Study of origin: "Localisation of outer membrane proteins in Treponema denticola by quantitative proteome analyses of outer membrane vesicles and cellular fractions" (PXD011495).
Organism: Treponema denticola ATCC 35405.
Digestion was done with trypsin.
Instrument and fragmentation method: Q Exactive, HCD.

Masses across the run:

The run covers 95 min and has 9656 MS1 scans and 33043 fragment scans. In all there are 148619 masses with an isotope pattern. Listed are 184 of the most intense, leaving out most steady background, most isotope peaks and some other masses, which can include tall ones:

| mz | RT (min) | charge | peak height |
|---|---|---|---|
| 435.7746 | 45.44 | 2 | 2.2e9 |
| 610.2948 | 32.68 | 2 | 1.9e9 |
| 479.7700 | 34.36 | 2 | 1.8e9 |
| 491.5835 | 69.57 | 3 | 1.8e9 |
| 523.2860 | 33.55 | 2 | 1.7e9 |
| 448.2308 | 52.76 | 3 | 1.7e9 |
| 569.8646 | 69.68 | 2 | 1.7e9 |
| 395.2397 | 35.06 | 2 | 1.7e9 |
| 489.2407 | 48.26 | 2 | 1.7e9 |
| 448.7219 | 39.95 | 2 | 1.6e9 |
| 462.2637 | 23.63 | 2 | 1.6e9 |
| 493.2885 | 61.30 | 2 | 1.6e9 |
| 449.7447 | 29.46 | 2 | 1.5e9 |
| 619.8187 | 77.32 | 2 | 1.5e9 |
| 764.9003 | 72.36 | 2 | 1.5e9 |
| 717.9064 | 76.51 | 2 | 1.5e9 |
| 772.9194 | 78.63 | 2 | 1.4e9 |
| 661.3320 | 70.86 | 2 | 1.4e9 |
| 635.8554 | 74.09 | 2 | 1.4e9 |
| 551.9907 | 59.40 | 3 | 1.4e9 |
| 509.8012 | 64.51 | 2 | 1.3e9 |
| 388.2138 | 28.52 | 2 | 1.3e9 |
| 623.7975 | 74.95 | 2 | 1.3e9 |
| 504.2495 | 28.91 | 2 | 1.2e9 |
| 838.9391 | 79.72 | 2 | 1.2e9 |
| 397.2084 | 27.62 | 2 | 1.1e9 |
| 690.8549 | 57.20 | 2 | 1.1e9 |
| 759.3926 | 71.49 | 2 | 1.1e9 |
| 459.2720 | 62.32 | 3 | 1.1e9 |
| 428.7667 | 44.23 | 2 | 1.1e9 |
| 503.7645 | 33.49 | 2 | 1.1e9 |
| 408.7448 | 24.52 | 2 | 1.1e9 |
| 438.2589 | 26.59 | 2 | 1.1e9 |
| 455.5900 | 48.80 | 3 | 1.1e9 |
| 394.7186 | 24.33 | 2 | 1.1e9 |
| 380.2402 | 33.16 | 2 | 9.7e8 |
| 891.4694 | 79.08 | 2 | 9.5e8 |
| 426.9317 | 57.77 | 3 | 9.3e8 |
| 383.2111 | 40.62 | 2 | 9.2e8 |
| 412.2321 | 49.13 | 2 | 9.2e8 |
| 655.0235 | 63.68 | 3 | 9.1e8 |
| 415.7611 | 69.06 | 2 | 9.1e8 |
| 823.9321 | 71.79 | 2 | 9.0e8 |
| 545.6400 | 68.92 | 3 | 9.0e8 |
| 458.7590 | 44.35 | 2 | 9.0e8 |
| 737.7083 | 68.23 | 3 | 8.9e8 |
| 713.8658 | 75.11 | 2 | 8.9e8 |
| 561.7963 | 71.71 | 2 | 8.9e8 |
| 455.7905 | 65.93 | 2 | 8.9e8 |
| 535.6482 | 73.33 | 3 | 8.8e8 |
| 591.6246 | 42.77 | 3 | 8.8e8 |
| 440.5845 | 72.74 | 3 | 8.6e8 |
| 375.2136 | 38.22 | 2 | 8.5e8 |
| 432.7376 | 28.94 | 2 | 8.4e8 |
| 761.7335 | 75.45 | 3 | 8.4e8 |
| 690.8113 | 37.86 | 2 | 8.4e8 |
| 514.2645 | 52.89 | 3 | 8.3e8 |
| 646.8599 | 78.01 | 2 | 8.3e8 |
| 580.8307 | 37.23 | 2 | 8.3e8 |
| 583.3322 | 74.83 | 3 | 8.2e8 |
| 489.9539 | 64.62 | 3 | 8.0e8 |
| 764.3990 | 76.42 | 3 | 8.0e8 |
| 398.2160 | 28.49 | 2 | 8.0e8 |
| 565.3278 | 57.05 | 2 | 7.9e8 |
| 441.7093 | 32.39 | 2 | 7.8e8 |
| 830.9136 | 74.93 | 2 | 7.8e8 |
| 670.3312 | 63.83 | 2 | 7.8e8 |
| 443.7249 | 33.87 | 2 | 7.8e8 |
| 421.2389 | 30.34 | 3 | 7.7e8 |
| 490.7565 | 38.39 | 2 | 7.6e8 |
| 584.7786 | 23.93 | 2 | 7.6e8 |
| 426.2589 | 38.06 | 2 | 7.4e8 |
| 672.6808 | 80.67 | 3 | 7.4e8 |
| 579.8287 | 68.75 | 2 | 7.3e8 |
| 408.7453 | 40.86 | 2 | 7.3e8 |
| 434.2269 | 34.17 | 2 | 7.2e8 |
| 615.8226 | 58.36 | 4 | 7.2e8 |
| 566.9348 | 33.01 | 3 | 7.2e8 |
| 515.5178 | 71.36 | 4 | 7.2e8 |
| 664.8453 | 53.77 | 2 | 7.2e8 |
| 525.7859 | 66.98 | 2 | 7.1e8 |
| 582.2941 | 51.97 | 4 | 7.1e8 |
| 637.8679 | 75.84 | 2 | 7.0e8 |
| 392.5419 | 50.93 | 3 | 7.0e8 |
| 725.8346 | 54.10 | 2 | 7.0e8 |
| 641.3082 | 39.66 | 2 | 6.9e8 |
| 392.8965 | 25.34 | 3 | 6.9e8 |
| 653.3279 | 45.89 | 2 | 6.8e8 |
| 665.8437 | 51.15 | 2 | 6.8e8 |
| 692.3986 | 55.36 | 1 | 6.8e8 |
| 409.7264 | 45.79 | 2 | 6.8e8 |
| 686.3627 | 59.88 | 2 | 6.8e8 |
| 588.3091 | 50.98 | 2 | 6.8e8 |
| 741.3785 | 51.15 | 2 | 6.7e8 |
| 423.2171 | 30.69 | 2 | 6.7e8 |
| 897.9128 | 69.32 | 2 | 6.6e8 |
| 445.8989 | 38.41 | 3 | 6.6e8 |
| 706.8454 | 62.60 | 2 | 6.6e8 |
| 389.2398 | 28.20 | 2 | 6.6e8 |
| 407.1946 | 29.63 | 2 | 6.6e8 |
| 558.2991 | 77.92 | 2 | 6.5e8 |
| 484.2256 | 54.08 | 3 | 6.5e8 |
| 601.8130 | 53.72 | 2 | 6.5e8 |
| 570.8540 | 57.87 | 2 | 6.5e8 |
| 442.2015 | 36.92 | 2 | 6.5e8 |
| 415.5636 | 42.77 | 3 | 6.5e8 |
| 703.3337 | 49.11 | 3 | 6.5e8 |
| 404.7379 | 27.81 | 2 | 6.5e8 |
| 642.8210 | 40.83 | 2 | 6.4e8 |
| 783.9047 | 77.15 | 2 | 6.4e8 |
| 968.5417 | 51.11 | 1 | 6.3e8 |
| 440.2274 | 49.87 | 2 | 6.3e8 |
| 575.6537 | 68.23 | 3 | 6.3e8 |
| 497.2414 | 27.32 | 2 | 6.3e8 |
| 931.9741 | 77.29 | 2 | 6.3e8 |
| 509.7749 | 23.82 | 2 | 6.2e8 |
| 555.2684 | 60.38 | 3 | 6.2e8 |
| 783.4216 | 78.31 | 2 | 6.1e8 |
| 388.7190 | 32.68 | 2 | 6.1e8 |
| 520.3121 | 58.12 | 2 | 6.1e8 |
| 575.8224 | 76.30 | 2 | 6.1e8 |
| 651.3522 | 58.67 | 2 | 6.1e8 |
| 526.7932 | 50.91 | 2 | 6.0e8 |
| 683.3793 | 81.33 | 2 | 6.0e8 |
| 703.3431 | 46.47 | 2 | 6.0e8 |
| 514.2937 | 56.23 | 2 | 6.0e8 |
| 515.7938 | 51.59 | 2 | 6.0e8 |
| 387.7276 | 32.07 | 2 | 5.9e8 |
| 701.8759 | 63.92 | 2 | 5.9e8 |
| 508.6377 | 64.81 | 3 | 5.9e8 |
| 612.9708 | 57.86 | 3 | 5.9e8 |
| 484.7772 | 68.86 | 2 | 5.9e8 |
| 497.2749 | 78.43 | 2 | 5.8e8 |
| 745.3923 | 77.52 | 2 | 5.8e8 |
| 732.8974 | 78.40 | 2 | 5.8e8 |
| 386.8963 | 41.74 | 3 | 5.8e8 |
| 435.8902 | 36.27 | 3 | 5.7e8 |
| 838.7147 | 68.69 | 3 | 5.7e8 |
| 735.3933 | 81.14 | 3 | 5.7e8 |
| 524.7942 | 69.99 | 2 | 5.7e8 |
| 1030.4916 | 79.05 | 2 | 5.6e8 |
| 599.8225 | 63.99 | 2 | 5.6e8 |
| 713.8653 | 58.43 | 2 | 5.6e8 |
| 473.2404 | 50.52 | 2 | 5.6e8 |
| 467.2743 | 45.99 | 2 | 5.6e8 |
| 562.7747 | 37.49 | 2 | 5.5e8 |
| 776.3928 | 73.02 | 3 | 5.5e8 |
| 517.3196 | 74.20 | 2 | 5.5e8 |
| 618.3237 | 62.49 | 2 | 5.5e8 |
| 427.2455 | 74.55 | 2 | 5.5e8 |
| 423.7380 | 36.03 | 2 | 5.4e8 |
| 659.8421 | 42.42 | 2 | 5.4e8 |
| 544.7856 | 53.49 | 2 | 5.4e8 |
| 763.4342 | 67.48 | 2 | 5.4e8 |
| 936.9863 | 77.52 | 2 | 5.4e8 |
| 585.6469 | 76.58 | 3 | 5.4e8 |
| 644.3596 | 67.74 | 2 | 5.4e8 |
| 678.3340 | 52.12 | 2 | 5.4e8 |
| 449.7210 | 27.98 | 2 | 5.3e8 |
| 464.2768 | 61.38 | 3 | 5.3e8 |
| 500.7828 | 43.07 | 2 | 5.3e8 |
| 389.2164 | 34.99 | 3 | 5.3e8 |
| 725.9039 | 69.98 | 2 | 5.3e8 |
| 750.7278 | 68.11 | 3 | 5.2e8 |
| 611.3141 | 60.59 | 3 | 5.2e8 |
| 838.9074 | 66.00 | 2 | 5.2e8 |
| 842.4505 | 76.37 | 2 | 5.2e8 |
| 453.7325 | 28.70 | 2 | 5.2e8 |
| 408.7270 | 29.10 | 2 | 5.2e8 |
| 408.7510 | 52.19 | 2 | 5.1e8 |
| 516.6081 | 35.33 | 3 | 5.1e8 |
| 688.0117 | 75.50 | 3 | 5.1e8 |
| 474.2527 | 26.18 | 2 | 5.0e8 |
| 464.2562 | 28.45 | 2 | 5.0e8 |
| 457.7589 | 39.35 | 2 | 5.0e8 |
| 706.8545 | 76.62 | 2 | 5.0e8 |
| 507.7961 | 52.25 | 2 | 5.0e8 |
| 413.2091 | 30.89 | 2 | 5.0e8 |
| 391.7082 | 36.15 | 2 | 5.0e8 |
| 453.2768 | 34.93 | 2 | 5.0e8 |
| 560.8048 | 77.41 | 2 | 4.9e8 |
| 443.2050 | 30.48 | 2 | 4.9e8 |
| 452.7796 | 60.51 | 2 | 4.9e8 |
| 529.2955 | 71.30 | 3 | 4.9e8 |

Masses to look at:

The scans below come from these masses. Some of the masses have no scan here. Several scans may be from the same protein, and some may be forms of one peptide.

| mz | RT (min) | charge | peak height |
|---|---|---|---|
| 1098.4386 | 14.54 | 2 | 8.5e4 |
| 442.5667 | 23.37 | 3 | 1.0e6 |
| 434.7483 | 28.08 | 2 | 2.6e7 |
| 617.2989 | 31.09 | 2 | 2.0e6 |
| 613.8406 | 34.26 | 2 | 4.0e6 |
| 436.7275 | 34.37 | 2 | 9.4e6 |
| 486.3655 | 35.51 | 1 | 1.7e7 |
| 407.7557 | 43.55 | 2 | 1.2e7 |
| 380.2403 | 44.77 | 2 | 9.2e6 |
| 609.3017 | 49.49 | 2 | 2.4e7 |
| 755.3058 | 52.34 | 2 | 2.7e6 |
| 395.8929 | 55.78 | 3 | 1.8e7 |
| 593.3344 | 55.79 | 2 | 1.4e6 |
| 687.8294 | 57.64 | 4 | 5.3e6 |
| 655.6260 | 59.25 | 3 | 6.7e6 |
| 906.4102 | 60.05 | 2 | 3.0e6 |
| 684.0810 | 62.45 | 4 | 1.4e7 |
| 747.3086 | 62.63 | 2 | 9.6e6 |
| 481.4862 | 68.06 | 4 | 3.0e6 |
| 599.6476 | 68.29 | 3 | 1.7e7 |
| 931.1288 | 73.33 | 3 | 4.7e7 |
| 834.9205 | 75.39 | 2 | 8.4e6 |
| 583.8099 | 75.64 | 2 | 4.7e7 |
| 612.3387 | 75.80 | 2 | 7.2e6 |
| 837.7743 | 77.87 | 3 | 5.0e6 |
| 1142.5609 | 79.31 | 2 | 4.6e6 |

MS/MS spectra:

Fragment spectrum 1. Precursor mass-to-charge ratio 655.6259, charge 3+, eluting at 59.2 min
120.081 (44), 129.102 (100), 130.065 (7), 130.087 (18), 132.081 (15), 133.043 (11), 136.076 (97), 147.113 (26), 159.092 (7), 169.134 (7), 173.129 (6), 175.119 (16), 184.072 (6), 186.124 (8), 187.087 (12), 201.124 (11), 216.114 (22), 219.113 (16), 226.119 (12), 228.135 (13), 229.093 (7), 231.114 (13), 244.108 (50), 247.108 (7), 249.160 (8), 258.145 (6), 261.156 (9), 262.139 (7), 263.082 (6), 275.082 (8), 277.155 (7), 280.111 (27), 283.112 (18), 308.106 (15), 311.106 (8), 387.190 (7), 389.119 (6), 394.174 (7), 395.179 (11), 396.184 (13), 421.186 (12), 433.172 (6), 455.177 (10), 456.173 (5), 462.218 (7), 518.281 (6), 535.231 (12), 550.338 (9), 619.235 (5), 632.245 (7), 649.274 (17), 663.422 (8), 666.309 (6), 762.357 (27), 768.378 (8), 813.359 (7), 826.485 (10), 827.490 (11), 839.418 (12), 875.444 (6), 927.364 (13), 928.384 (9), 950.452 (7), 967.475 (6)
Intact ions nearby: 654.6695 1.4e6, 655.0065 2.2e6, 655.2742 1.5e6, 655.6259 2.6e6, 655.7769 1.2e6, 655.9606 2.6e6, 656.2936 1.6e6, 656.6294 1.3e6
Peptide matches:
1) C(cam)FFKDDNYILNNC(cam)NK (confidence 0.99)
What each peak is: y1-H2O 129.102; immonium Y 136.076; immonium F 120.081; y6 762.357; a2 280.111; y1 147.113; y1-NH3 130.087; y5 649.274; b2 308.106; b7 927.364; y3 421.186; y4 535.231; a1 133.043; b3 455.177; y2 261.156; y5-NH3 632.245; y7 875.444

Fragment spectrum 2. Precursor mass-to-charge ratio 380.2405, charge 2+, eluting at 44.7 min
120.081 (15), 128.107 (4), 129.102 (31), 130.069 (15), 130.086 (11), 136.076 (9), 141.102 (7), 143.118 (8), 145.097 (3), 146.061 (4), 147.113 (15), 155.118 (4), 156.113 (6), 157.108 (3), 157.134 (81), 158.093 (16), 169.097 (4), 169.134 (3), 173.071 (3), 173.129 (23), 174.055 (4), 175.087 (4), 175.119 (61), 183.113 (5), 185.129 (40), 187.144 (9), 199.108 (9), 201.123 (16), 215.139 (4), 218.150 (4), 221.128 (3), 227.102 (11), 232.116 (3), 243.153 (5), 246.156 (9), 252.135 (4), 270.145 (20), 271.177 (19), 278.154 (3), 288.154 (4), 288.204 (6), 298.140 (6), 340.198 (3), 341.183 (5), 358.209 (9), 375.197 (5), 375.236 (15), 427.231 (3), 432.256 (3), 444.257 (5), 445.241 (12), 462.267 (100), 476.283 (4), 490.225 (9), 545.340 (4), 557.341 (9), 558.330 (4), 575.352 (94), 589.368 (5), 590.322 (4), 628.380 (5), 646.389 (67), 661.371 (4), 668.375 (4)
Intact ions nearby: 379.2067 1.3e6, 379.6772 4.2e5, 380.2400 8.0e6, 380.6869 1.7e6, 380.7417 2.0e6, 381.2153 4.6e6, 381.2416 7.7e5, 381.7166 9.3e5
Peptide matches:
1) LAISSIR (confidence 0.98)
What each peak is: y4 462.267; y5 575.352; a2 157.134; y6 646.389; y1 175.119; b2 185.129; int(IS-CO) 173.129; int(ISS-H2O) 270.145; y2-NH3 271.177; int(IS) 201.123; y1-NH3 158.093; y3 375.236; y4-NH3 445.241; y3-NH3 358.209; y5-H2O 557.341; y2 288.204; int(IS-H2O) 183.113; y6-H2O 628.380; y4-H2O 444.257; int(ISS) 288.154; y5-NH3 558.330; y1-H2O 157.108

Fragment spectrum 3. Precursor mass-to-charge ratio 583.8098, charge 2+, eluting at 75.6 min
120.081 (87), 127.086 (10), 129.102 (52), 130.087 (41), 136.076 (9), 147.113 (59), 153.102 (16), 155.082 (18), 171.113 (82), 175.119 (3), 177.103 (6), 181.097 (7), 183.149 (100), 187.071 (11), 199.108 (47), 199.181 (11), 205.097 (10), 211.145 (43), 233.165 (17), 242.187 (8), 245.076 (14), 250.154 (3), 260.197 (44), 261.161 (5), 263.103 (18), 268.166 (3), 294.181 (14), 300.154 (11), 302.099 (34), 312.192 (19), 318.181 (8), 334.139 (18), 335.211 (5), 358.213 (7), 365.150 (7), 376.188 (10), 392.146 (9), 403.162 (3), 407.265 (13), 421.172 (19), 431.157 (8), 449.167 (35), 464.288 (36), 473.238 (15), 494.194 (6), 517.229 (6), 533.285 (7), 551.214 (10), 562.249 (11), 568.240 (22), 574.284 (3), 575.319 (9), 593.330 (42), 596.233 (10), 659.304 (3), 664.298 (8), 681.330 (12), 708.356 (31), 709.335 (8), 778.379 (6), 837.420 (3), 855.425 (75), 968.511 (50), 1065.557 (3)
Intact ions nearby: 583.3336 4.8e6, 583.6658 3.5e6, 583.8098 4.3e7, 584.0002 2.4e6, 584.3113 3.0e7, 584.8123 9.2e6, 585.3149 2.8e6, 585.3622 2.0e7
Peptide matches:
1) TPLFDEGFLK (confidence 0.99)
What each peak is: int(PL-CO) 183.149; immonium F 120.081; a2 171.113; y7 855.425; y1 147.113; y1-H2O 129.102; y8 968.511; b2 199.108; y2 260.197; int(PL) 211.145; y5 593.330; y1-NH3 130.087; y4 464.288; int(FDEG) 449.167; int(DEG) 302.099; y6 708.356; b3 312.192; int(EGF) 334.139; int(FD) 263.103; int(LF-CO) 233.165; int(PLFD) 473.238; int(DE) 245.076; b3-H2O 294.181; y3 407.265; int(EG) 187.071; int(GF) 205.097; int(LFD) 376.188; y5-H2O 575.319; int(FDE) 392.146; int(GFL) 318.181; y2-H2O 242.187; y9^2 533.285; b2-H2O 181.097; int(PLF) 358.213; int(GF-CO) 177.103; int(LF) 261.161; y7-H2O 837.420; int(PLFDEG) 659.304; y9 1065.557; b5 574.284

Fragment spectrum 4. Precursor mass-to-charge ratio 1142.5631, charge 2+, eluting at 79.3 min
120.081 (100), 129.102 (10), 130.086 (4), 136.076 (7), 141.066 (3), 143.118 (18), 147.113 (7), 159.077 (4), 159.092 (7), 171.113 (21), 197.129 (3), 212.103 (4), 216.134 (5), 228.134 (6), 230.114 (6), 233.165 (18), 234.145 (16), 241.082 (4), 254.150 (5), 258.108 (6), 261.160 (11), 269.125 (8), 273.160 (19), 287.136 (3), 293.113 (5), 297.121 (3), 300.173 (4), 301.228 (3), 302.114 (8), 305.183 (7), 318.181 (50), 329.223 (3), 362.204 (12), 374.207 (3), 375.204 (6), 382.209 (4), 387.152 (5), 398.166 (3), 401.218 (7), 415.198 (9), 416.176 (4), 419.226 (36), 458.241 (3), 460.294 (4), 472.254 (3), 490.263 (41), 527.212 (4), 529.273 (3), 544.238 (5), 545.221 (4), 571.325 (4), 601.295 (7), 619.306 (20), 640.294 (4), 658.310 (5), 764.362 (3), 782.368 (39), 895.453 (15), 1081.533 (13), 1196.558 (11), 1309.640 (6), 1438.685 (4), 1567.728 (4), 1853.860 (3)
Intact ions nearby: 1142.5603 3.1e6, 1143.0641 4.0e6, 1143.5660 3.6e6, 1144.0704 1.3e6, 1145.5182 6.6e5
Peptide matches:
1) GIFLGTQEEIDWIYEAGGASK (confidence 0.99)
What each peak is: immonium F 120.081; b3 318.181; y6 490.263; y8 782.368; y5 419.226; b2 171.113; y7 619.306; a2 143.118; int(IF-CO) 233.165; y2 234.145; y9 895.453; y10 1081.533; y4 362.204; y11 1196.558; int(IF) 261.160; y1-H2O 129.102; int(IDW) 415.198; int(DW) 302.114; int(GTQ-H2O) 269.125; y7-H2O 601.295; y1 147.113; immonium Y 136.076; immonium W 159.092; y5-H2O 401.218; y3 305.183; int(TQ) 230.114; y12 1309.640; int(QE) 258.108; int(EIDW) 544.238; int(QEE) 387.152; y2-H2O 216.134; int(YE) 293.113; y13 1438.685; int(GT) 159.077; int(TQ-H2O) 212.103; y14 1567.728; y1-NH3 130.086; b3-H2O 300.173; b6-H2O 571.325; int(GTQE) 416.176; int(GTQ) 287.136; int(GT-H2O) 141.066; y8-H2O 764.362; y6-H2O 472.254; y17 1853.860

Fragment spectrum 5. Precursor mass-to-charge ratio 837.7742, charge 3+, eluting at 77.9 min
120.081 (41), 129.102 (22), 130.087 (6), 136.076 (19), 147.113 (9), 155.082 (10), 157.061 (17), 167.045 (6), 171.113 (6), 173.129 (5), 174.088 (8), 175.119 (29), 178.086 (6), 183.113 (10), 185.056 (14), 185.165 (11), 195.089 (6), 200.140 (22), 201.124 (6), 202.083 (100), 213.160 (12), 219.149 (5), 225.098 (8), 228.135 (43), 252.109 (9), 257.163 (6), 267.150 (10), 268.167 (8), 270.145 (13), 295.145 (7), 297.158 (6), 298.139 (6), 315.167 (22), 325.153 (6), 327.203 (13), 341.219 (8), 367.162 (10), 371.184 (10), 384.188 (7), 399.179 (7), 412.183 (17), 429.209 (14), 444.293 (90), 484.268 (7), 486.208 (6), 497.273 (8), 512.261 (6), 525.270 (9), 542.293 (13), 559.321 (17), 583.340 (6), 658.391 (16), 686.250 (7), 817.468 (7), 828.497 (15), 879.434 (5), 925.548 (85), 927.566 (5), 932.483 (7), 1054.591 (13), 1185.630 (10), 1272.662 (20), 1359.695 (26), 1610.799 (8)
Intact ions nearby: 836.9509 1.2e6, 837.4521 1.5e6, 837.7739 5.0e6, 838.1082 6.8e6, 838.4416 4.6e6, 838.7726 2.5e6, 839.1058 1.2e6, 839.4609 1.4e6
Peptide matches:
1) SNLNIVLFGGHSSMEPGLVDGLVR (confidence 0.99)
What each peak is: b2 202.083; y4 444.293; y9 925.548; int(NL) 228.135; immonium F 120.081; y1 175.119; y13 1359.695; int(NL-CO) 200.140; b3 315.167; y12 1272.662; y5 559.321; b4-NH3 412.183; y6 658.391; y8 828.497; b4 429.209; b2-NH3 185.056; b5 542.293; y10 1054.591; int(NIV) 327.203; int(IV) 213.160; int(IV-CO) 185.165; y11 1185.630; int(PG) 155.082; b5-NH3 525.270; int(GGH) 252.109; int(PGL) 268.167; a2 174.088; int(LNI) 341.219; y16 1610.799; int(HS) 225.098; int(FGGH) 399.179; b3-NH3 298.139; int(GH) 195.089; int(GL) 171.113; y2-NH3 257.163; b3-H2O 297.158; y17^2 879.434

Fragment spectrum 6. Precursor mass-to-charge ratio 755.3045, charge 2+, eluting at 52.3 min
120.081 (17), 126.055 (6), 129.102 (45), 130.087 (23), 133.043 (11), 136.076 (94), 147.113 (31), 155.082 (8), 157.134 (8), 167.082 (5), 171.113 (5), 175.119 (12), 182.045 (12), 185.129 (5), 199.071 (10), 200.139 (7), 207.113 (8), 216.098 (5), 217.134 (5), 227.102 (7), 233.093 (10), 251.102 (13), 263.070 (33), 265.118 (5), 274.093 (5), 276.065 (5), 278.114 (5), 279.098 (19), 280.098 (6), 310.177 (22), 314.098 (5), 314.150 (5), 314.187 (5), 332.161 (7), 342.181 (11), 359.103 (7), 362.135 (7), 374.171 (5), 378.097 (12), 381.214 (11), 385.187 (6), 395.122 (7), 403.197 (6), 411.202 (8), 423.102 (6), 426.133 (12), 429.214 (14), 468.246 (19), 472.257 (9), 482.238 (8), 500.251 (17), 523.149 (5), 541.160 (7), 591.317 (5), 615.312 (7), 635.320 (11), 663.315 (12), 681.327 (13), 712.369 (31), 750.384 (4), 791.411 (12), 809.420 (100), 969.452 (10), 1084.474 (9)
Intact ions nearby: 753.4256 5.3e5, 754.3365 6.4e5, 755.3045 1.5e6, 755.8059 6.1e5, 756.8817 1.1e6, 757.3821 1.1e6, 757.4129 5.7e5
Peptide matches:
1) YDM(ox)DC(cam)PPFSAYK (confidence 0.99)
What each peak is: y7 809.420; immonium Y 136.076; y1-H2O 129.102; int(DM(ox)) 263.070; y1 147.113; y6 712.369; y1-NH3 130.087; y2 310.177; b2 279.098; y4 468.246; immonium F 120.081; int(PPFSA) 500.251; int(PPFS) 429.214; a2 251.102; int(PPFSAY) 663.315; y7-H2O 791.411; b3 426.133; int(DM(ox)D) 378.097; int(PPF) 342.181; y3 381.214; immonium C(cam) 133.043; y8 969.452; y9 1084.474; b4 541.160; b3-CH4SO 362.135; y5 615.312; int(PFS) 332.161; int(M(ox)DC(cam)) 423.102; int(PFSA) 403.197; int(DC(cam)) 276.065; int(PFS-H2O) 314.150; b4-H2O 523.149

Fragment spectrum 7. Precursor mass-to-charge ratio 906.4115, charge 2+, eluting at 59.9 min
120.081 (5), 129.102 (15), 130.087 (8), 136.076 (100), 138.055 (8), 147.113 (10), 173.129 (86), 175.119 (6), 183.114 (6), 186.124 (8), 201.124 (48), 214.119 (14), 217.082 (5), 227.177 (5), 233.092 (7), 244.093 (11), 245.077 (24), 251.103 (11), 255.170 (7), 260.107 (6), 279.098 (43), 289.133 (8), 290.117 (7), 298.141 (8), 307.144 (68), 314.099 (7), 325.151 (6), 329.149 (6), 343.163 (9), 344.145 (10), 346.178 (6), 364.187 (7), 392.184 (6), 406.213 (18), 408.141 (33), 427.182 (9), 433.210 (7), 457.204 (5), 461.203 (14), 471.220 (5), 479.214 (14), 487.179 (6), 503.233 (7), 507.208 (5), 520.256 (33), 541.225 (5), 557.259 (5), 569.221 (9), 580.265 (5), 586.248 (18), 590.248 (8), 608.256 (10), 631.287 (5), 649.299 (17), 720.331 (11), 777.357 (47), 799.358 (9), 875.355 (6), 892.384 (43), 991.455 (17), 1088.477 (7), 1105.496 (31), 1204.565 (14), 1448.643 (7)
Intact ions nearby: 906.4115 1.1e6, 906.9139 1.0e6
Peptide matches:
1) SLYDEVNVDGAENVC(cam)K (confidence 0.99)
What each peak is: immonium Y 136.076; a2 173.129; y2 307.144; b2 201.124; y7 777.357; y8 892.384; int(YD) 279.098; int(YDE) 408.141; y4 520.256; y10 1105.496; int(DE) 245.077; y3 406.213; y9 991.455; y5 649.299; y1-H2O 129.102; int(VN) 214.119; b4-H2O 461.203; b4 479.214; y11 1204.565; int(EN) 244.093; y6 720.331; int(YD-CO) 251.103; y1 147.113; int(DEV) 344.145; b5 608.256; int(EVN) 343.163; y2-H2O 289.133; b5-H2O 590.248; y1-NH3 130.087; int(VN-CO) 186.124; y4-NH3 503.233; y10-NH3 1088.477; y13 1448.643; y2-NH3 290.117; b3 364.187; int(LYD) 392.184; b2-H2O 183.114; int(EVN-H2O) 325.151; b3-H2O 346.178; int(VC(cam)) 260.107; y8-NH3 875.355; int(NVD) 329.149; y5-H2O 631.287; int(YDEV) 507.208; int(DE-CO) 217.082; a5 580.265

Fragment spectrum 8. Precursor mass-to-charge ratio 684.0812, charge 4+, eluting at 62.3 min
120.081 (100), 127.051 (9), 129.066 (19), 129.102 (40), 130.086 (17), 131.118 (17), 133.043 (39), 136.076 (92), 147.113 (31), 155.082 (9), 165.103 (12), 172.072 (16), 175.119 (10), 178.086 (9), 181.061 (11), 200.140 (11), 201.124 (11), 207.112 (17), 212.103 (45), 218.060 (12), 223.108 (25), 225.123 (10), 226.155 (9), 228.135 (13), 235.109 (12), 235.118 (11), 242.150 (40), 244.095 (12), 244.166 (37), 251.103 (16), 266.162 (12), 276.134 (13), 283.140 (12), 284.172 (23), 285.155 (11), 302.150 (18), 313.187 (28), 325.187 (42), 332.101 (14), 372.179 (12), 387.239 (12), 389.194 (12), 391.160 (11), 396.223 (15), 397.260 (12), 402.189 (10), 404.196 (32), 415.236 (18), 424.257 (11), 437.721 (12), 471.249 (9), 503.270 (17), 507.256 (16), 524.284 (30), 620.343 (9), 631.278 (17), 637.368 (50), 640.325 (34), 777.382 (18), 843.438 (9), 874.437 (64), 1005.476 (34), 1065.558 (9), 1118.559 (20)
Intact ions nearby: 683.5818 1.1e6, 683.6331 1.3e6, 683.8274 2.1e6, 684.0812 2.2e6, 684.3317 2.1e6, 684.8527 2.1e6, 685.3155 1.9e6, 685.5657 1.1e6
Peptide matches:
1) LQAPNLVEC(cam)SGC(cam)GNLIMPHHVC(cam)PK via the M+2 peak (confidence 0.98)
What each peak is: y7 874.437; b6 637.368; int(PNL) 325.187; y1-H2O 129.102; b2 242.150; immonium C(cam) 133.043; y2 244.166; y8 1005.476; y5 640.325; y3 404.196; y1 147.113; b5 524.284; b3 313.187; y9 1118.559; y6 777.382; y1-NH3 130.086; int(PHHVC(cam)) 631.278; y4 503.270; b5-NH3 507.256; int(APNL) 396.223; int(C(cam)GN) 332.101; y6^2 389.194; int(APN) 283.140; int(PHH) 372.179; y7^2 437.721; int(PNLV) 424.257; int(GNL) 285.155; b2-NH3 225.123; b6-NH3 620.343; y2-H2O 226.155; int(PHHV) 471.249

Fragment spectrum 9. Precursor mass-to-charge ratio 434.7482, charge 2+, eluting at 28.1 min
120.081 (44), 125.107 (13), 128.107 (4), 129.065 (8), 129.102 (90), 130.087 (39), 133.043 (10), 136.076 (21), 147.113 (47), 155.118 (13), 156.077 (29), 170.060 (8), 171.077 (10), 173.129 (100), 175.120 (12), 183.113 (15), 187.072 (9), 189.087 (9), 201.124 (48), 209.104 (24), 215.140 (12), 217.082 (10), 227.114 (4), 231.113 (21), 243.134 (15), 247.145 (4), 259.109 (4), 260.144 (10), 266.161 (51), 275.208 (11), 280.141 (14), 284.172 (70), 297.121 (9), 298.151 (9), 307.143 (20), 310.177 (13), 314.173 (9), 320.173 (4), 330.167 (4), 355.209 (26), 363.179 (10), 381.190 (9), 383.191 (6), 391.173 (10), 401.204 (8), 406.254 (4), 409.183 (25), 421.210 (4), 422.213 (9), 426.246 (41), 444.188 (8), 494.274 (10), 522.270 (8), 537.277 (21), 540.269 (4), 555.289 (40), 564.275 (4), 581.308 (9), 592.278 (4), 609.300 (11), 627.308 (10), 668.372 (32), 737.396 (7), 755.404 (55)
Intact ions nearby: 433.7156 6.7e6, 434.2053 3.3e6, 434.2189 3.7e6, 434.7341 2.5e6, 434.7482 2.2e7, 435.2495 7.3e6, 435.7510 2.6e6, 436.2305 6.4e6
Peptide matches:
1) LSLEAAHK (confidence 0.99)
What each peak is: a2 173.129; y1-H2O 129.102; y2 284.172; y7 755.404; y2-H2O 266.161; b2 201.124; y1 147.113; y4 426.246; y5 555.289; y1-NH3 130.087; y6 668.372; y3 355.209; int(EAAH) 409.183; int(AH) 209.104; y5-H2O 537.277; int(LE) 243.134; b2-H2O 183.113; int(AAH) 280.141; int(LE-CO) 215.140; int(LEA) 314.173; int(SLEA) 401.204; y7-H2O 737.396; int(SLE) 330.167

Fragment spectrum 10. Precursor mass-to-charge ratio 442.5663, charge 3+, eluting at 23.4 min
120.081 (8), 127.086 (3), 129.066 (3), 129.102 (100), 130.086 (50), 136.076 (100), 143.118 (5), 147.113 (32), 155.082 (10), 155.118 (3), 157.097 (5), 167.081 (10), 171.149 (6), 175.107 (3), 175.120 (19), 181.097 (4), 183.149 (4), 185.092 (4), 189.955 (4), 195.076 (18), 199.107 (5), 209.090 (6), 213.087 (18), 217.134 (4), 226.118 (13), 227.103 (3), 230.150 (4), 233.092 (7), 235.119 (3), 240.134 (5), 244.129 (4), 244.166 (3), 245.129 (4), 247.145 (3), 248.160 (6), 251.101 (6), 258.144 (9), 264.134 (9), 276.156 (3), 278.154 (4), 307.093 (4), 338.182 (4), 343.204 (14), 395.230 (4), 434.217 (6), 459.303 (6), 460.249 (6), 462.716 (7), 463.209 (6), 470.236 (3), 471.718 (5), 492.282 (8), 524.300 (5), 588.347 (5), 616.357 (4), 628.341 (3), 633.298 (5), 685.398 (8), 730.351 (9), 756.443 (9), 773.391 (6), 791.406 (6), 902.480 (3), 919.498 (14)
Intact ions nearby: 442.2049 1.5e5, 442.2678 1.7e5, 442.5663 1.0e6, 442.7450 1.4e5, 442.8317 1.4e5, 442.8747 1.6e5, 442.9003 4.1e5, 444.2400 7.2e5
Peptide matches:
1) YDKYNRPIEK (confidence 0.90)
What each peak is: immonium Y 136.076; y1-H2O 129.102; y1-NH3 130.086; y1 147.113; y7 919.498; y2-H2O 258.144; int(YNR) 434.217; a2 251.101; y7^2 460.249; y8^2 524.300; y7-NH3 902.480; y2 276.156

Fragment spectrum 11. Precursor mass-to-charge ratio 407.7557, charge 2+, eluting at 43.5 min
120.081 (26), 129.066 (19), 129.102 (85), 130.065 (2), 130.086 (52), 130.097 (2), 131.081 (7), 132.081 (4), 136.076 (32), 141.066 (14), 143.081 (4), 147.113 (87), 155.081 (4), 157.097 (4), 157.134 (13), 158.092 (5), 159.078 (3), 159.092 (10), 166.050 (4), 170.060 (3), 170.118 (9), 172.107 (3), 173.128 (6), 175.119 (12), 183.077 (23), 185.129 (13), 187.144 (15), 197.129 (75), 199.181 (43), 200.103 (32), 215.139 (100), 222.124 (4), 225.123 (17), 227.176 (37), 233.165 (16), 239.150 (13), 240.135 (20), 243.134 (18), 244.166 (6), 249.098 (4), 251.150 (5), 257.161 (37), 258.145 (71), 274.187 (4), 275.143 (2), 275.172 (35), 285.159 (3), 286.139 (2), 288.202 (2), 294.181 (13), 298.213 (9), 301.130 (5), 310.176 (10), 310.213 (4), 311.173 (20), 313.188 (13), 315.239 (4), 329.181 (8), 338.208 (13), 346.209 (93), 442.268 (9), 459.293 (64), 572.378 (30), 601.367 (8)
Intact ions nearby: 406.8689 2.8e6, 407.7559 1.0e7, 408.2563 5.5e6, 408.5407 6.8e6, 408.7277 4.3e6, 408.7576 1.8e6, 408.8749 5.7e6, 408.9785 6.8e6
Peptide matches:
1) ELLLAQK (confidence 0.90)
What each peak is: a2 215.139; y3 346.209; y1 147.113; y1-H2O 129.102; y2-NH3 258.145; y4 459.293; y1-NH3 130.086; int(LL-CO) 199.181; y2-H2O 257.161; int(LL) 227.176; y2 275.172; int(AQ) 200.103; y5 572.378; b2 243.134; b2-H2O 225.123; int(LA) 185.129; int(LAQ) 313.188; int(LA-CO) 157.134; b3-H2O 338.208; y4-NH3 442.268; int(LLA) 298.213; y3-NH3 329.181; int(AQ-CO) 172.107

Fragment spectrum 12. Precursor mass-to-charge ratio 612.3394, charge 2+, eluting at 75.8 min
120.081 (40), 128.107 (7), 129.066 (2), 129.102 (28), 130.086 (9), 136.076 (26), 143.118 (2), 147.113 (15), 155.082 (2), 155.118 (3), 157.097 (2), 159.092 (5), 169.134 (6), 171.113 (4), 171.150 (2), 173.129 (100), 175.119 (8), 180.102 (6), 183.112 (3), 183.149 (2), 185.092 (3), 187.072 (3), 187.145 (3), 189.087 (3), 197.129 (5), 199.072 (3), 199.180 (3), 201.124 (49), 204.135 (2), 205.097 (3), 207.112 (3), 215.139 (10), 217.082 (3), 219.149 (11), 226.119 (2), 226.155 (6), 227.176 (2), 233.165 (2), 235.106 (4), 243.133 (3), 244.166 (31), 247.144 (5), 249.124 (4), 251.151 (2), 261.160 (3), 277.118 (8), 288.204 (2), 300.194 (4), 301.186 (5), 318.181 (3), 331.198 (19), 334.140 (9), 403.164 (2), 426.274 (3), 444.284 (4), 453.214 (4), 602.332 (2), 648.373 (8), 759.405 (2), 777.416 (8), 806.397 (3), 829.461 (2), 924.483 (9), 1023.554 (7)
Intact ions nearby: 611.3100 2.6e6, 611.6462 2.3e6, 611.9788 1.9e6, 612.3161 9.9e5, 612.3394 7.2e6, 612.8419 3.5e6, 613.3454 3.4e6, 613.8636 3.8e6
Peptide matches:
1) TVVFEGFLSPK (confidence 0.99)
What each peak is: a2 173.129; b2 201.124; immonium F 120.081; y2 244.166; y1-H2O 129.102; y3 331.198; y1 147.113; int(VF-CO) 219.149; int(FEG) 334.140; y1-NH3 130.086; y8 924.483; y7 777.416; y6 648.373; int(FE) 277.118; y9 1023.554; y2-H2O 226.155; int(VF) 247.144; int(FE-CO) 249.124; b3 300.194; y4 444.284; int(SP) 185.092; int(GF) 205.097; int(GFL) 318.181; y4-H2O 426.274; b2-H2O 183.112; int(EG) 187.072; int(FL) 261.160; y7-H2O 759.405; int(SP-CO) 157.097; int(FL-CO) 233.165

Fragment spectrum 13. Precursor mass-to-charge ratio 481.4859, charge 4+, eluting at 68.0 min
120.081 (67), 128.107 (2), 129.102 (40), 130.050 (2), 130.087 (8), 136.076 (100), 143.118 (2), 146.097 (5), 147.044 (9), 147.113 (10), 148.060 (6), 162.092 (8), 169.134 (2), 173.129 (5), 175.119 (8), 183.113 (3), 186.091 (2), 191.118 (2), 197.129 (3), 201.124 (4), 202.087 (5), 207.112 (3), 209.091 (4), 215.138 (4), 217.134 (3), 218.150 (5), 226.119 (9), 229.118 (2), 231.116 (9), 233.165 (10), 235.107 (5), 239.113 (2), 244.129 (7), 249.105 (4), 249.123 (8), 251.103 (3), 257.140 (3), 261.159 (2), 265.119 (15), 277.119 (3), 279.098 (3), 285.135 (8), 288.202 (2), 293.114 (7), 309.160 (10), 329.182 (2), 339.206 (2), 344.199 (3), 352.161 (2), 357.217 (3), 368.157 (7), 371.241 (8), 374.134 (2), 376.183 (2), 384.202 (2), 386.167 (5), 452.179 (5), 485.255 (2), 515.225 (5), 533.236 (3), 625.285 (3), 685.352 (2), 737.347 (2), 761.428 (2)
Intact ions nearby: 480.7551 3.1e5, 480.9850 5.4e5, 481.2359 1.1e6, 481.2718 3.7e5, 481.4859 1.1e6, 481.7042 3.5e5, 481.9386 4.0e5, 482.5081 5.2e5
Peptide matches:
1) YEFIDKIQDHVFHTE via the M+2 peak (confidence 0.80)
What each peak is: immonium Y 136.076; immonium F 120.081; a2 265.119; int(FI-CO) 233.165; int(EF-CO) 249.123; int(FH) 285.135; b2 293.114; int(DK) 244.129; y3-H2O 368.157; y1 148.060; y3 386.167; y4-H2O 515.225; int(ID-CO) 201.124; y4 533.236; int(EF) 277.119; int(FH-CO) 257.140; int(HVF) 384.202; int(HT) 239.113; int(DHV) 352.161; int(ID) 229.118; int(FI) 261.159; y6-H2O^2 376.183; y1-H2O 130.050

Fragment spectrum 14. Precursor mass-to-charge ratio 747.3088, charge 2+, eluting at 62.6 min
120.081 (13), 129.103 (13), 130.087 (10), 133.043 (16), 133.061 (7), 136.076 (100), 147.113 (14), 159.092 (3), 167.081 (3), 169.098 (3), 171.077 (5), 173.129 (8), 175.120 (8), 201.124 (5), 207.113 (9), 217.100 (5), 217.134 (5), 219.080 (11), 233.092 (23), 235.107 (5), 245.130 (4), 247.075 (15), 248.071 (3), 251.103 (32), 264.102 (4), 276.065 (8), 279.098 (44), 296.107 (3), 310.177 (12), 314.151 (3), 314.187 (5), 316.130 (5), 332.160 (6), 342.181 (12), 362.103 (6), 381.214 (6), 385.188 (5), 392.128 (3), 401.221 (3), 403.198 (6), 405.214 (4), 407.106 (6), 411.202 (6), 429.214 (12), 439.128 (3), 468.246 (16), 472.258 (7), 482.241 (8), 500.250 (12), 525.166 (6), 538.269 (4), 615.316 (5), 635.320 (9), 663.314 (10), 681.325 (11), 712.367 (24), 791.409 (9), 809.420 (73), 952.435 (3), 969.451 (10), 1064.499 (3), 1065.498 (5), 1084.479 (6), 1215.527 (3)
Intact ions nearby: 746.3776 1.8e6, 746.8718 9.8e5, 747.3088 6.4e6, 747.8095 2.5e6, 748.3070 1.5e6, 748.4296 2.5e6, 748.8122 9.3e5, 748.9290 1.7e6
Compared with scan 6, the neutral mass is about 15.99 Da lighter. The peaks in common include that scan's y2, y3, y4, y5, y6, y7, y8 and y9. Moved by the same mass: scan 6's b4 to 525.166.
Peptide matches:
1) YDMDC(cam)PPFSAYK (confidence 0.99)
What each peak is: immonium Y 136.076; y7 809.420; b2 279.098; a2 251.103; y6 712.367; immonium C(cam) 133.043; y4 468.246; int(DM) 247.075; y1 147.113; immonium F 120.081; y1-H2O 129.103; int(PPF) 342.181; y2 310.177; int(PPFSA) 500.250; int(PPFS) 429.214; int(DM-CO) 219.080; y8 969.451; int(PPFSAY) 663.314; y1-NH3 130.087; int(FS-CO) 207.113; y7-H2O 791.409; int(DC(cam)) 276.065; int(DMD) 362.103; b4 525.166; y9 1084.479; int(PFSA) 403.198; y3 381.214; int(PFS) 332.160; int(MDC(cam)) 407.106; y5 615.316; int(FS) 235.107; int(PF-CO) 217.134; int(PF) 245.130; y7^2 405.214; int(PFS-H2O) 314.151; int(DC(cam)-CO) 248.071; b3-H2O 392.128; y10 1215.527

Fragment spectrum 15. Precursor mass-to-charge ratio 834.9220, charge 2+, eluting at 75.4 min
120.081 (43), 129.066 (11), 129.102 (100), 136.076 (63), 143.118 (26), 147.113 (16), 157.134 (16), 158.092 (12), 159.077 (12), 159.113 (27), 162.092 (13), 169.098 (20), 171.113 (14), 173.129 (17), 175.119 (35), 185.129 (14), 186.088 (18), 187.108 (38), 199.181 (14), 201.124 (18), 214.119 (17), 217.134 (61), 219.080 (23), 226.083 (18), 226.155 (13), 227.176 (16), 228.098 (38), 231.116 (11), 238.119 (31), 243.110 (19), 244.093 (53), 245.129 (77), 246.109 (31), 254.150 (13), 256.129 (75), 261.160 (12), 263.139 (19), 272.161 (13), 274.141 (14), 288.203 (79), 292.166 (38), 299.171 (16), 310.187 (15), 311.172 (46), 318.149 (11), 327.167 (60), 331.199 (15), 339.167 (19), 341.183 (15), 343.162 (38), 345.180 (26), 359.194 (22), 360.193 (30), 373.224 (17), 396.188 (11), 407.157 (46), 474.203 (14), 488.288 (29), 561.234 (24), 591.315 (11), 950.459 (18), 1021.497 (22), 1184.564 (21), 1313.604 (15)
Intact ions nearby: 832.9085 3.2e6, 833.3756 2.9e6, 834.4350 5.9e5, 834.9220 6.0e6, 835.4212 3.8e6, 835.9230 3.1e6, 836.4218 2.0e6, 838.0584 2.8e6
Peptide matches:
1) VSSAISMVNEYKPFP (confidence 0.90)
What each peak is: y2-H2O 245.129; b3-H2O 256.129; immonium Y 136.076; b4-H2O 327.167; int(NEY) 407.157; immonium F 120.081; int(SSA-H2O) 228.098; int(VNE) 343.162; b2 187.108; int(SSA) 246.109; y3 360.193; y4 488.288; a2 159.113; b4 345.180; int(SSAI) 359.194; b2-H2O 169.098; y2 263.139; int(KPF) 373.224; b3 274.141; int(MVNE) 474.203; int(SAI-H2O) 254.150; int(SAI) 272.161; int(SMV) 318.149

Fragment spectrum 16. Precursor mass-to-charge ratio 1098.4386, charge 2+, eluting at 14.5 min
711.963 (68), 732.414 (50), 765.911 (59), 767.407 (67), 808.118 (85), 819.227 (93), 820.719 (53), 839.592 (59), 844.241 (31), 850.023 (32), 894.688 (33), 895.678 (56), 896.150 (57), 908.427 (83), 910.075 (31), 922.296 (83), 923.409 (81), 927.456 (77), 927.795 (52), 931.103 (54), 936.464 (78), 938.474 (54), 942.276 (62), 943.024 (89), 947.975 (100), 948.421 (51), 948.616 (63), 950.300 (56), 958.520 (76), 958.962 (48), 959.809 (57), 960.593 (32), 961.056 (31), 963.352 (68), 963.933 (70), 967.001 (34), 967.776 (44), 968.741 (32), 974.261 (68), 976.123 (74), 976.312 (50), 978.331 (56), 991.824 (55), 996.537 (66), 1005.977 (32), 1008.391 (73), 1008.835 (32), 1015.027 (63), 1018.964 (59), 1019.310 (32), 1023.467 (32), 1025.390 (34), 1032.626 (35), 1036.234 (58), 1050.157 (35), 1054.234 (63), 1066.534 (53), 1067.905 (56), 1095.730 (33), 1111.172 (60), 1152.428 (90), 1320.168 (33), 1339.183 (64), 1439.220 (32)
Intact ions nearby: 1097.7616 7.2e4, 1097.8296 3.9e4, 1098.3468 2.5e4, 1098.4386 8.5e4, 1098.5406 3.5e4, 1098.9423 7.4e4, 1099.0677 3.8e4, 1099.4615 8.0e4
Peptide matches: unknown

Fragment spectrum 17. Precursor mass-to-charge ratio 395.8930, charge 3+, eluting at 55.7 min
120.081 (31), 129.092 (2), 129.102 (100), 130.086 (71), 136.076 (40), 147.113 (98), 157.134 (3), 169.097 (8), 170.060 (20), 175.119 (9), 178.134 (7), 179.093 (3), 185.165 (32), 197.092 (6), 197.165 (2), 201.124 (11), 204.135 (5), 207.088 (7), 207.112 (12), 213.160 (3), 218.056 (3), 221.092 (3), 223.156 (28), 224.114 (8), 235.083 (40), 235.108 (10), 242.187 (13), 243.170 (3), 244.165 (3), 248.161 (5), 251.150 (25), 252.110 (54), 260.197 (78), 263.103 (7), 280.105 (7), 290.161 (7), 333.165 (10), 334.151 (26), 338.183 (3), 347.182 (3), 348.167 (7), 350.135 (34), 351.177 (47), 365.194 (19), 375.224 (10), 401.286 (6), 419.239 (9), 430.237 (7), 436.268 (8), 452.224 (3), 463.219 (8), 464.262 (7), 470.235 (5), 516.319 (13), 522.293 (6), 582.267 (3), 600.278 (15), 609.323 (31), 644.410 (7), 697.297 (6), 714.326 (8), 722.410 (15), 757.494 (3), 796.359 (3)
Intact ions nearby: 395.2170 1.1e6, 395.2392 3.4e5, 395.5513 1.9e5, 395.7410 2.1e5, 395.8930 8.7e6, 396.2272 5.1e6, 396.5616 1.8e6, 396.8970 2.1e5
Peptide matches:
1) IVNHISFDLK (confidence 0.99)
What each peak is: y1-H2O 129.102; y1 147.113; y2 260.197; y1-NH3 130.086; int(VNH) 351.177; int(SFD) 350.135; a2 185.165; immonium F 120.081; y5 609.323; int(NHI) 365.194; y6 722.410; y2-H2O 242.187; y3 375.224; a4 436.268; int(ISFD) 463.219; b4 464.262; y7^2 430.237; y4 522.293; int(NHIS) 452.224; y2-NH3 243.170; b2 213.160; int(HIS) 338.183

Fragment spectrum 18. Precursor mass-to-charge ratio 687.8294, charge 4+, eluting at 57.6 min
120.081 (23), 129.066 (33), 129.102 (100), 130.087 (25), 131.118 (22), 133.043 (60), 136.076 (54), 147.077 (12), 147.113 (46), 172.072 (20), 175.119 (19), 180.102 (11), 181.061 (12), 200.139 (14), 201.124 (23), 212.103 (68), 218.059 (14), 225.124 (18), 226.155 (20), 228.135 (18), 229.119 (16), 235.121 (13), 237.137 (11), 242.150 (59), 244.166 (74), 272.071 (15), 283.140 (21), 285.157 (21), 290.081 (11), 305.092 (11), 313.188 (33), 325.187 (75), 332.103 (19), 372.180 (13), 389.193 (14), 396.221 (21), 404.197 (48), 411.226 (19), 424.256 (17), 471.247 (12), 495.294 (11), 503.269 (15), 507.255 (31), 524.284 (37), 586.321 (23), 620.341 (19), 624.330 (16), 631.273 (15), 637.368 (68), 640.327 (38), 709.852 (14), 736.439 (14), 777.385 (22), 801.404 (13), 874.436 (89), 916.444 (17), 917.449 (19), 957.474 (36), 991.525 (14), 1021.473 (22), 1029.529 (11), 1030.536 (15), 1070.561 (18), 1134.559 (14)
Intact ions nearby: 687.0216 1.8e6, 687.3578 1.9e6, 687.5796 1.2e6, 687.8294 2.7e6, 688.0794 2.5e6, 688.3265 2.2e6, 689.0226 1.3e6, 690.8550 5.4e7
Peptide matches:
1) LQAPNLVEC(cam)SGC(cam)GNLIM(ox)PHHVC(cam)PK via the M+1 peak (confidence 0.99)
What each peak is: y1-H2O 129.102; y7 874.436; int(PNL) 325.187; y2 244.166; b6 637.368; int(PN) 212.103; immonium C(cam) 133.043; b2 242.150; y3 404.197; y1 147.113; y5 640.327; b5 524.284; y8-CH4SO 957.474; b3 313.188; b5-NH3 507.255; y1-NH3 130.087; int(VE-CO) 201.124; y6 777.385; y8 1021.473; int(APN) 283.140; int(GNL) 285.157; y2-H2O 226.155; int(GN) 172.072; int(C(cam)GN) 332.103; b6-NH3 620.341; b2-NH3 225.124; y9-CH4SO 1070.561; int(NL) 228.135; int(PNLV) 424.256; int(VE) 229.119; y10^2 624.330; int(EC(cam)-H2O) 272.071; y4 503.269; int(NL-CO) 200.139; y9 1134.559; b7 736.439; int(GC(cam)) 218.059; y6^2 389.193; y12^2 709.852; int(PHH) 372.180; int(PH) 235.121; int(PHHV) 471.247; int(EC(cam)) 290.081; int(HV) 237.137; int(C(cam)SG) 305.092

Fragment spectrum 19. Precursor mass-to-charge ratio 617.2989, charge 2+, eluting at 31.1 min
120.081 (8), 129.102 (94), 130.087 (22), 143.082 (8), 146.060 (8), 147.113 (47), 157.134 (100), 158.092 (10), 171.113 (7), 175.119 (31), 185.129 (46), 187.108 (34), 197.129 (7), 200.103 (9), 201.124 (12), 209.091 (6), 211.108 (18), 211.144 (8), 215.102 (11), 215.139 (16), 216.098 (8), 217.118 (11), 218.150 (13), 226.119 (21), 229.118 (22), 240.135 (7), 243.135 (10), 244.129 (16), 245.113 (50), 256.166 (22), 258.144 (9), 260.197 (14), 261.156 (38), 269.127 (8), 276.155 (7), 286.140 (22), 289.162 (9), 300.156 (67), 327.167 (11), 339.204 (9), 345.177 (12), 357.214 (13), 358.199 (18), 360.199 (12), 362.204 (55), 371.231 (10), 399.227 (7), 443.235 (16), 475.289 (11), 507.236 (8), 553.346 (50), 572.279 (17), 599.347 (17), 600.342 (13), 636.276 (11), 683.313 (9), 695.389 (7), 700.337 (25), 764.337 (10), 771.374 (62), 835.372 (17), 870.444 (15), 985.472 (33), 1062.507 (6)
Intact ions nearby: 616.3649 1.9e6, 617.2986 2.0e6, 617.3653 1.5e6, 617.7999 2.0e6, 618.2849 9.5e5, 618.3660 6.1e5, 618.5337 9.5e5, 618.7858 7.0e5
Peptide matches:
1) AIDVAQEM(ox)AGGR (confidence 0.99)
What each peak is: a2 157.134; b3 300.156; y8-CH4SO 771.374; b2 185.129; y10-CH4SO 985.472; y1 175.119; y7-CH4SO 700.337; int(DVA) 286.140; y6-CH4SO 572.279; y8 835.372; y5-CH4SO 443.235; y9-CH4SO 870.444; y4 360.199; y6 636.276; y7 764.337; a4 371.231; y1-NH3 158.092; y3 289.162; y5 507.236; b4 399.227

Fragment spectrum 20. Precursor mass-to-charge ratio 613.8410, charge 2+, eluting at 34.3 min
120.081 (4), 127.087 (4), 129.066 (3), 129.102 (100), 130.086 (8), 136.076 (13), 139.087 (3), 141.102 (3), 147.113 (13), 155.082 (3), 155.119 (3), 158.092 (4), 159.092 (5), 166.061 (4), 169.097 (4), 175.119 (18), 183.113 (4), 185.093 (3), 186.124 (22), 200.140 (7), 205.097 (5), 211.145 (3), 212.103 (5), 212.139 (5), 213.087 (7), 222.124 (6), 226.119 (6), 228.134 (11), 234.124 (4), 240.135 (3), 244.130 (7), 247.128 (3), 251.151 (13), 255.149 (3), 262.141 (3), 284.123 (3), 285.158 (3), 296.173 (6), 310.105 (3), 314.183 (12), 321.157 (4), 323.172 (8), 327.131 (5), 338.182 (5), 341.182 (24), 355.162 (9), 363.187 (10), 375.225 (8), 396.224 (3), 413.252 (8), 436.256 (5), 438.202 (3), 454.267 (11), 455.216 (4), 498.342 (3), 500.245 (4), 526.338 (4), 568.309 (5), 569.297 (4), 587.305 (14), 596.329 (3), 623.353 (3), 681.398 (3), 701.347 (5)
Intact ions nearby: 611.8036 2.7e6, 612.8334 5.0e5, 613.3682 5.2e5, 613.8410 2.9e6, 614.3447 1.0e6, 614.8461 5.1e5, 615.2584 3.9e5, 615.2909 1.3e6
Peptide matches:
1) GKQVINPDKLD (confidence 0.99)
What each peak is: b2 186.124; y5 587.305; b3 314.183; b4 413.252; y3 375.225; b3-H2O 296.173; y6 701.347; b5 526.338; b2-NH3 169.097; y5-H2O 569.297; b4-NH3 396.224; y2 247.128; b6-NH3 623.353; a5 498.342

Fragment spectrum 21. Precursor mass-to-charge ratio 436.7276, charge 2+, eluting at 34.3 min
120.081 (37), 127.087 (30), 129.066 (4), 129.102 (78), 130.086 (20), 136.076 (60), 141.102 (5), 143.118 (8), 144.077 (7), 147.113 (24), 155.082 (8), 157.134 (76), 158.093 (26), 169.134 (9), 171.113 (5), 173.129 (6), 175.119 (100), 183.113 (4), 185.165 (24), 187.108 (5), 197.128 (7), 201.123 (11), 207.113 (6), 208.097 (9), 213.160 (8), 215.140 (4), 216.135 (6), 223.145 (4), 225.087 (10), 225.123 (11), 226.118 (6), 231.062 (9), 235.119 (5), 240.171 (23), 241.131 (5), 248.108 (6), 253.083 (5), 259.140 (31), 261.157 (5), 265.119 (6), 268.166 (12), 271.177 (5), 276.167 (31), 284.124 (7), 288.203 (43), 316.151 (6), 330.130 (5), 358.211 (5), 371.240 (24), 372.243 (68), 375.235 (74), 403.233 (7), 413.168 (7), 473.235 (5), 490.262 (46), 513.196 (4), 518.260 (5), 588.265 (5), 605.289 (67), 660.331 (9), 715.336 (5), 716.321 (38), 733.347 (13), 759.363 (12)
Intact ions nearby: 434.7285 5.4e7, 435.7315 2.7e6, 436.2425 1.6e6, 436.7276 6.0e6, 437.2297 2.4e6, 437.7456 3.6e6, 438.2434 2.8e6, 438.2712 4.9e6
Peptide matches: not identified

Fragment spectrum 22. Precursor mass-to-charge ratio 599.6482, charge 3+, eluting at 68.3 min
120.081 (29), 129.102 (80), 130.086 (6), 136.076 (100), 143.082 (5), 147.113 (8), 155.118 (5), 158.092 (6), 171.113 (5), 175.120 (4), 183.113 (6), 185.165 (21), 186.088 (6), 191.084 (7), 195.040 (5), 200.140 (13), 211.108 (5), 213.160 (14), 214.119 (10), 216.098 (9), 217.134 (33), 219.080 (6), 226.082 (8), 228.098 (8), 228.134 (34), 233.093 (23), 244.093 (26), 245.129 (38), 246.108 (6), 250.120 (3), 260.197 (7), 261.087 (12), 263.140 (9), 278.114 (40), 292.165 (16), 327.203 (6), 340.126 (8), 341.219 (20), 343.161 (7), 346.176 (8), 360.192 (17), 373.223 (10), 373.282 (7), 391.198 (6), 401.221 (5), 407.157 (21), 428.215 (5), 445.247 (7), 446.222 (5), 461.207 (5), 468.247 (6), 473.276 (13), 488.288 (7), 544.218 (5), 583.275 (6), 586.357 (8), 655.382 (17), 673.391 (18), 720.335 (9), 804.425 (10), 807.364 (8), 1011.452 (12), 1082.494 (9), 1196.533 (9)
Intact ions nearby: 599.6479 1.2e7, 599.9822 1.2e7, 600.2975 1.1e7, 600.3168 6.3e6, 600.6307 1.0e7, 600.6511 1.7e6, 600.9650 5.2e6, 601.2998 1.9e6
Relative to scan 15, the neutral mass is about 128.09 Da heavier. Recurring here: scan 15's y2, y3 and y4. Moved by the same mass: that scan's b4 to 473.276 (b5 here).
Peptide matches:
1) KVSSAISMVNEYKPFP (confidence 0.90)
What each peak is: immonium Y 136.076; y2-H2O 245.129; b5-H2O^2 228.134; immonium F 120.081; int(NEY) 407.157; b7 673.391; b7-H2O 655.382; y3 360.192; b5 473.276; int(KPF) 373.223; b8 804.425; y2 263.140; int(SSA-H2O) 228.098; b6 586.357; y4 488.288; int(VNE) 343.161; int(SSA) 246.108
Probably co-isolated: YNLVINAGFSHDFSSK, charge 3, m/z 600.30; its peaks: y1 147.113; b2 278.114; b3 391.198; y4 468.247; y5 583.275; y6 720.335; y7 807.364; y9 1011.452; y10 1082.494; y11 1196.533

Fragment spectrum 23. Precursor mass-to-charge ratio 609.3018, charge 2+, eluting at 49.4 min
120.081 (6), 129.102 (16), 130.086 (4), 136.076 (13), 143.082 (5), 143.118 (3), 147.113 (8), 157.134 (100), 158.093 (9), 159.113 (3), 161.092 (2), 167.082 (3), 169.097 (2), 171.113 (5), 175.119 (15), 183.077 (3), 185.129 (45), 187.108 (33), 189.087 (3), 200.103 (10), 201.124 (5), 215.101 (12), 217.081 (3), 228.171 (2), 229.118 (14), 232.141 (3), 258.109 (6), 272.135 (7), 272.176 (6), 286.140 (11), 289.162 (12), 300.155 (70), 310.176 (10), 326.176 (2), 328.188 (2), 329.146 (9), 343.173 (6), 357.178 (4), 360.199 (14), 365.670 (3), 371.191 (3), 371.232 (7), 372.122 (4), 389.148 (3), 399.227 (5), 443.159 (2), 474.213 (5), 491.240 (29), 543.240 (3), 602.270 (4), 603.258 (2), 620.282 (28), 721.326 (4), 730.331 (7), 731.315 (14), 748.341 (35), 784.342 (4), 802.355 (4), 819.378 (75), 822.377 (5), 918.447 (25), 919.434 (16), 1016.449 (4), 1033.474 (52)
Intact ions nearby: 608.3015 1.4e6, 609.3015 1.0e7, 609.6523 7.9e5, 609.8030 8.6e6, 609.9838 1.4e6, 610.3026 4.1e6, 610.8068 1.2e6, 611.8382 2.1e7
Compared with scan 19, this peptide measures about 15.99 Da lighter. Recurring here: scan 19's b2, b3, b4, y1, y3 and y4. Moved by the same mass: scan 19's y5 to 491.240, y6 to 620.282, y7 to 748.341, y8 to 819.378.
Peptide matches:
1) AIDVAQEMAGGR (confidence 0.99)
What each peak is: a2 157.134; y8 819.378; b3 300.155; y10 1033.474; b2 185.129; y7 748.341; int(DV-CO) 187.108; y5 491.240; y6 620.282; y9 918.447; y1 175.119; int(ID) 229.118; y4 360.199; y7-NH3 731.315; y3 289.162; int(DV) 215.101; int(DVA) 286.140; int(AQ) 200.103; int(AQE) 329.146; y1-NH3 158.093; a4 371.232; y3-NH3 272.135; y7-H2O 730.331; int(QE) 258.109; y4-NH3 343.173; b4 399.227; int(ID-CO) 201.124; y5-NH3 474.213; int(VA) 171.113; y10-NH3 1016.449; y8-NH3 802.355; y6-H2O 602.270; y7-H2O^2 365.670; y2 232.141; int(QEM) 389.148; int(VA-CO) 143.118; int(IDV) 328.188; y6-NH3 603.258

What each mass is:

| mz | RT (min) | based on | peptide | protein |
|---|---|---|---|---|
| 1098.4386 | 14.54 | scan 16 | unlabelled | - |
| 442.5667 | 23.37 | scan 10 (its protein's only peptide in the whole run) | YDKYNRPIEK | Lipoprotein, putative (Q73L47) (rests on one peptide) |
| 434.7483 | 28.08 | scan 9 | LSLEAAHK | pip |
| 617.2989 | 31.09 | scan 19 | AIDVAQEM(ox)AGGR | BON domain-containing protein (Q73RS6) |
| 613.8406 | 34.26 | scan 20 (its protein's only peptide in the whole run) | GKQVINPDKLD | rpmF (rests on one peptide) |
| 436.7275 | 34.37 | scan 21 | unlabelled | - |
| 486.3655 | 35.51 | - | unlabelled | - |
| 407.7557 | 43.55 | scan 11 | ELLLAQK | BON domain-containing protein (Q73RS6) |
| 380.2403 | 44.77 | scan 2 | LAISSIR | Epimerase/dehydratase, putative (Q73MR8) |
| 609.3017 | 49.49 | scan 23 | AIDVAQEMAGGR | BON domain-containing protein (Q73RS6) |
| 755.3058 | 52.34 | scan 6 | YDM(ox)DC(cam)PPFSAYK | pip |
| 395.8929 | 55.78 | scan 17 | IVNHISFDLK | BON domain-containing protein (Q73RS6) |
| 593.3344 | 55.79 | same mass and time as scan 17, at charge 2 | IVNHISFDLK | BON domain-containing protein (Q73RS6) |
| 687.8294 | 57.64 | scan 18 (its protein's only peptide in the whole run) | LQAPNLVEC(cam)SGC(cam)GNLIM(ox)PHHVC(cam)PK via the M+1 peak | rpmF (rests on one peptide) |
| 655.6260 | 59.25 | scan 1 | C(cam)FFKDDNYILNNC(cam)NK | pip |
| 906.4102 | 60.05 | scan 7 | SLYDEVNVDGAENVC(cam)K | Epimerase/dehydratase, putative (Q73MR8) |
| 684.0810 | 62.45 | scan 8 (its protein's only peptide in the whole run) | LQAPNLVEC(cam)SGC(cam)GNLIMPHHVC(cam)PK via the M+2 peak | rpmF (rests on one peptide) |
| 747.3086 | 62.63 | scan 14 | YDMDC(cam)PPFSAYK | pip |
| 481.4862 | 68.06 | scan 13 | YEFIDKIQDHVFHTE via the M+2 peak (uncertain) | Epimerase/dehydratase, putative (Q73MR8), if the peptide is right |
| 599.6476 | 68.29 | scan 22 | KVSSAISMVNEYKPFP | BON domain-containing protein (Q73RS6) |
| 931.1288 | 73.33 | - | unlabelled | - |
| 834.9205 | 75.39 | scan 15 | VSSAISMVNEYKPFP | BON domain-containing protein (Q73RS6) |
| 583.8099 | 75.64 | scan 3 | TPLFDEGFLK | pip |
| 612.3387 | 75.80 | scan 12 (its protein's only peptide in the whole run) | TVVFEGFLSPK | rsmI (rests on one peptide) |
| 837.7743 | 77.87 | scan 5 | SNLNIVLFGGHSSMEPGLVDGLVR | pip |
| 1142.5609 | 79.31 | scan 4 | GIFLGTQEEIDWIYEAGGASK | pip |

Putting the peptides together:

- Scans 1, 3, 4, 5, 6, 9 and 14: 6 peptides of Proline iminopeptidase (pip, Q73J01). These scans cover residues 8-17, 134-154, 190-197, 235-249, 262-273 and 281-304 of its 313 residues.
- Scans 2 and 7: 2 peptides of Epimerase/dehydratase, putative (TDE_1439, Q73MR8). These scans cover residues 79-94 and 273-279 of its 329 residues. Scan 13 may belong here too.
- Scans 8, 18 and 20: 2 peptides of Large ribosomal subunit protein bL32 (rpmF, Q73NX7). These scans cover residues 23-46 and 52-62 of its 62 residues.
- Scans 11, 15, 17, 19, 22 and 23: 5 peptides of BON domain-containing protein (TDE_0009, Q73RS6). These scans cover residues 200-216 and 246-273 of its 273 residues.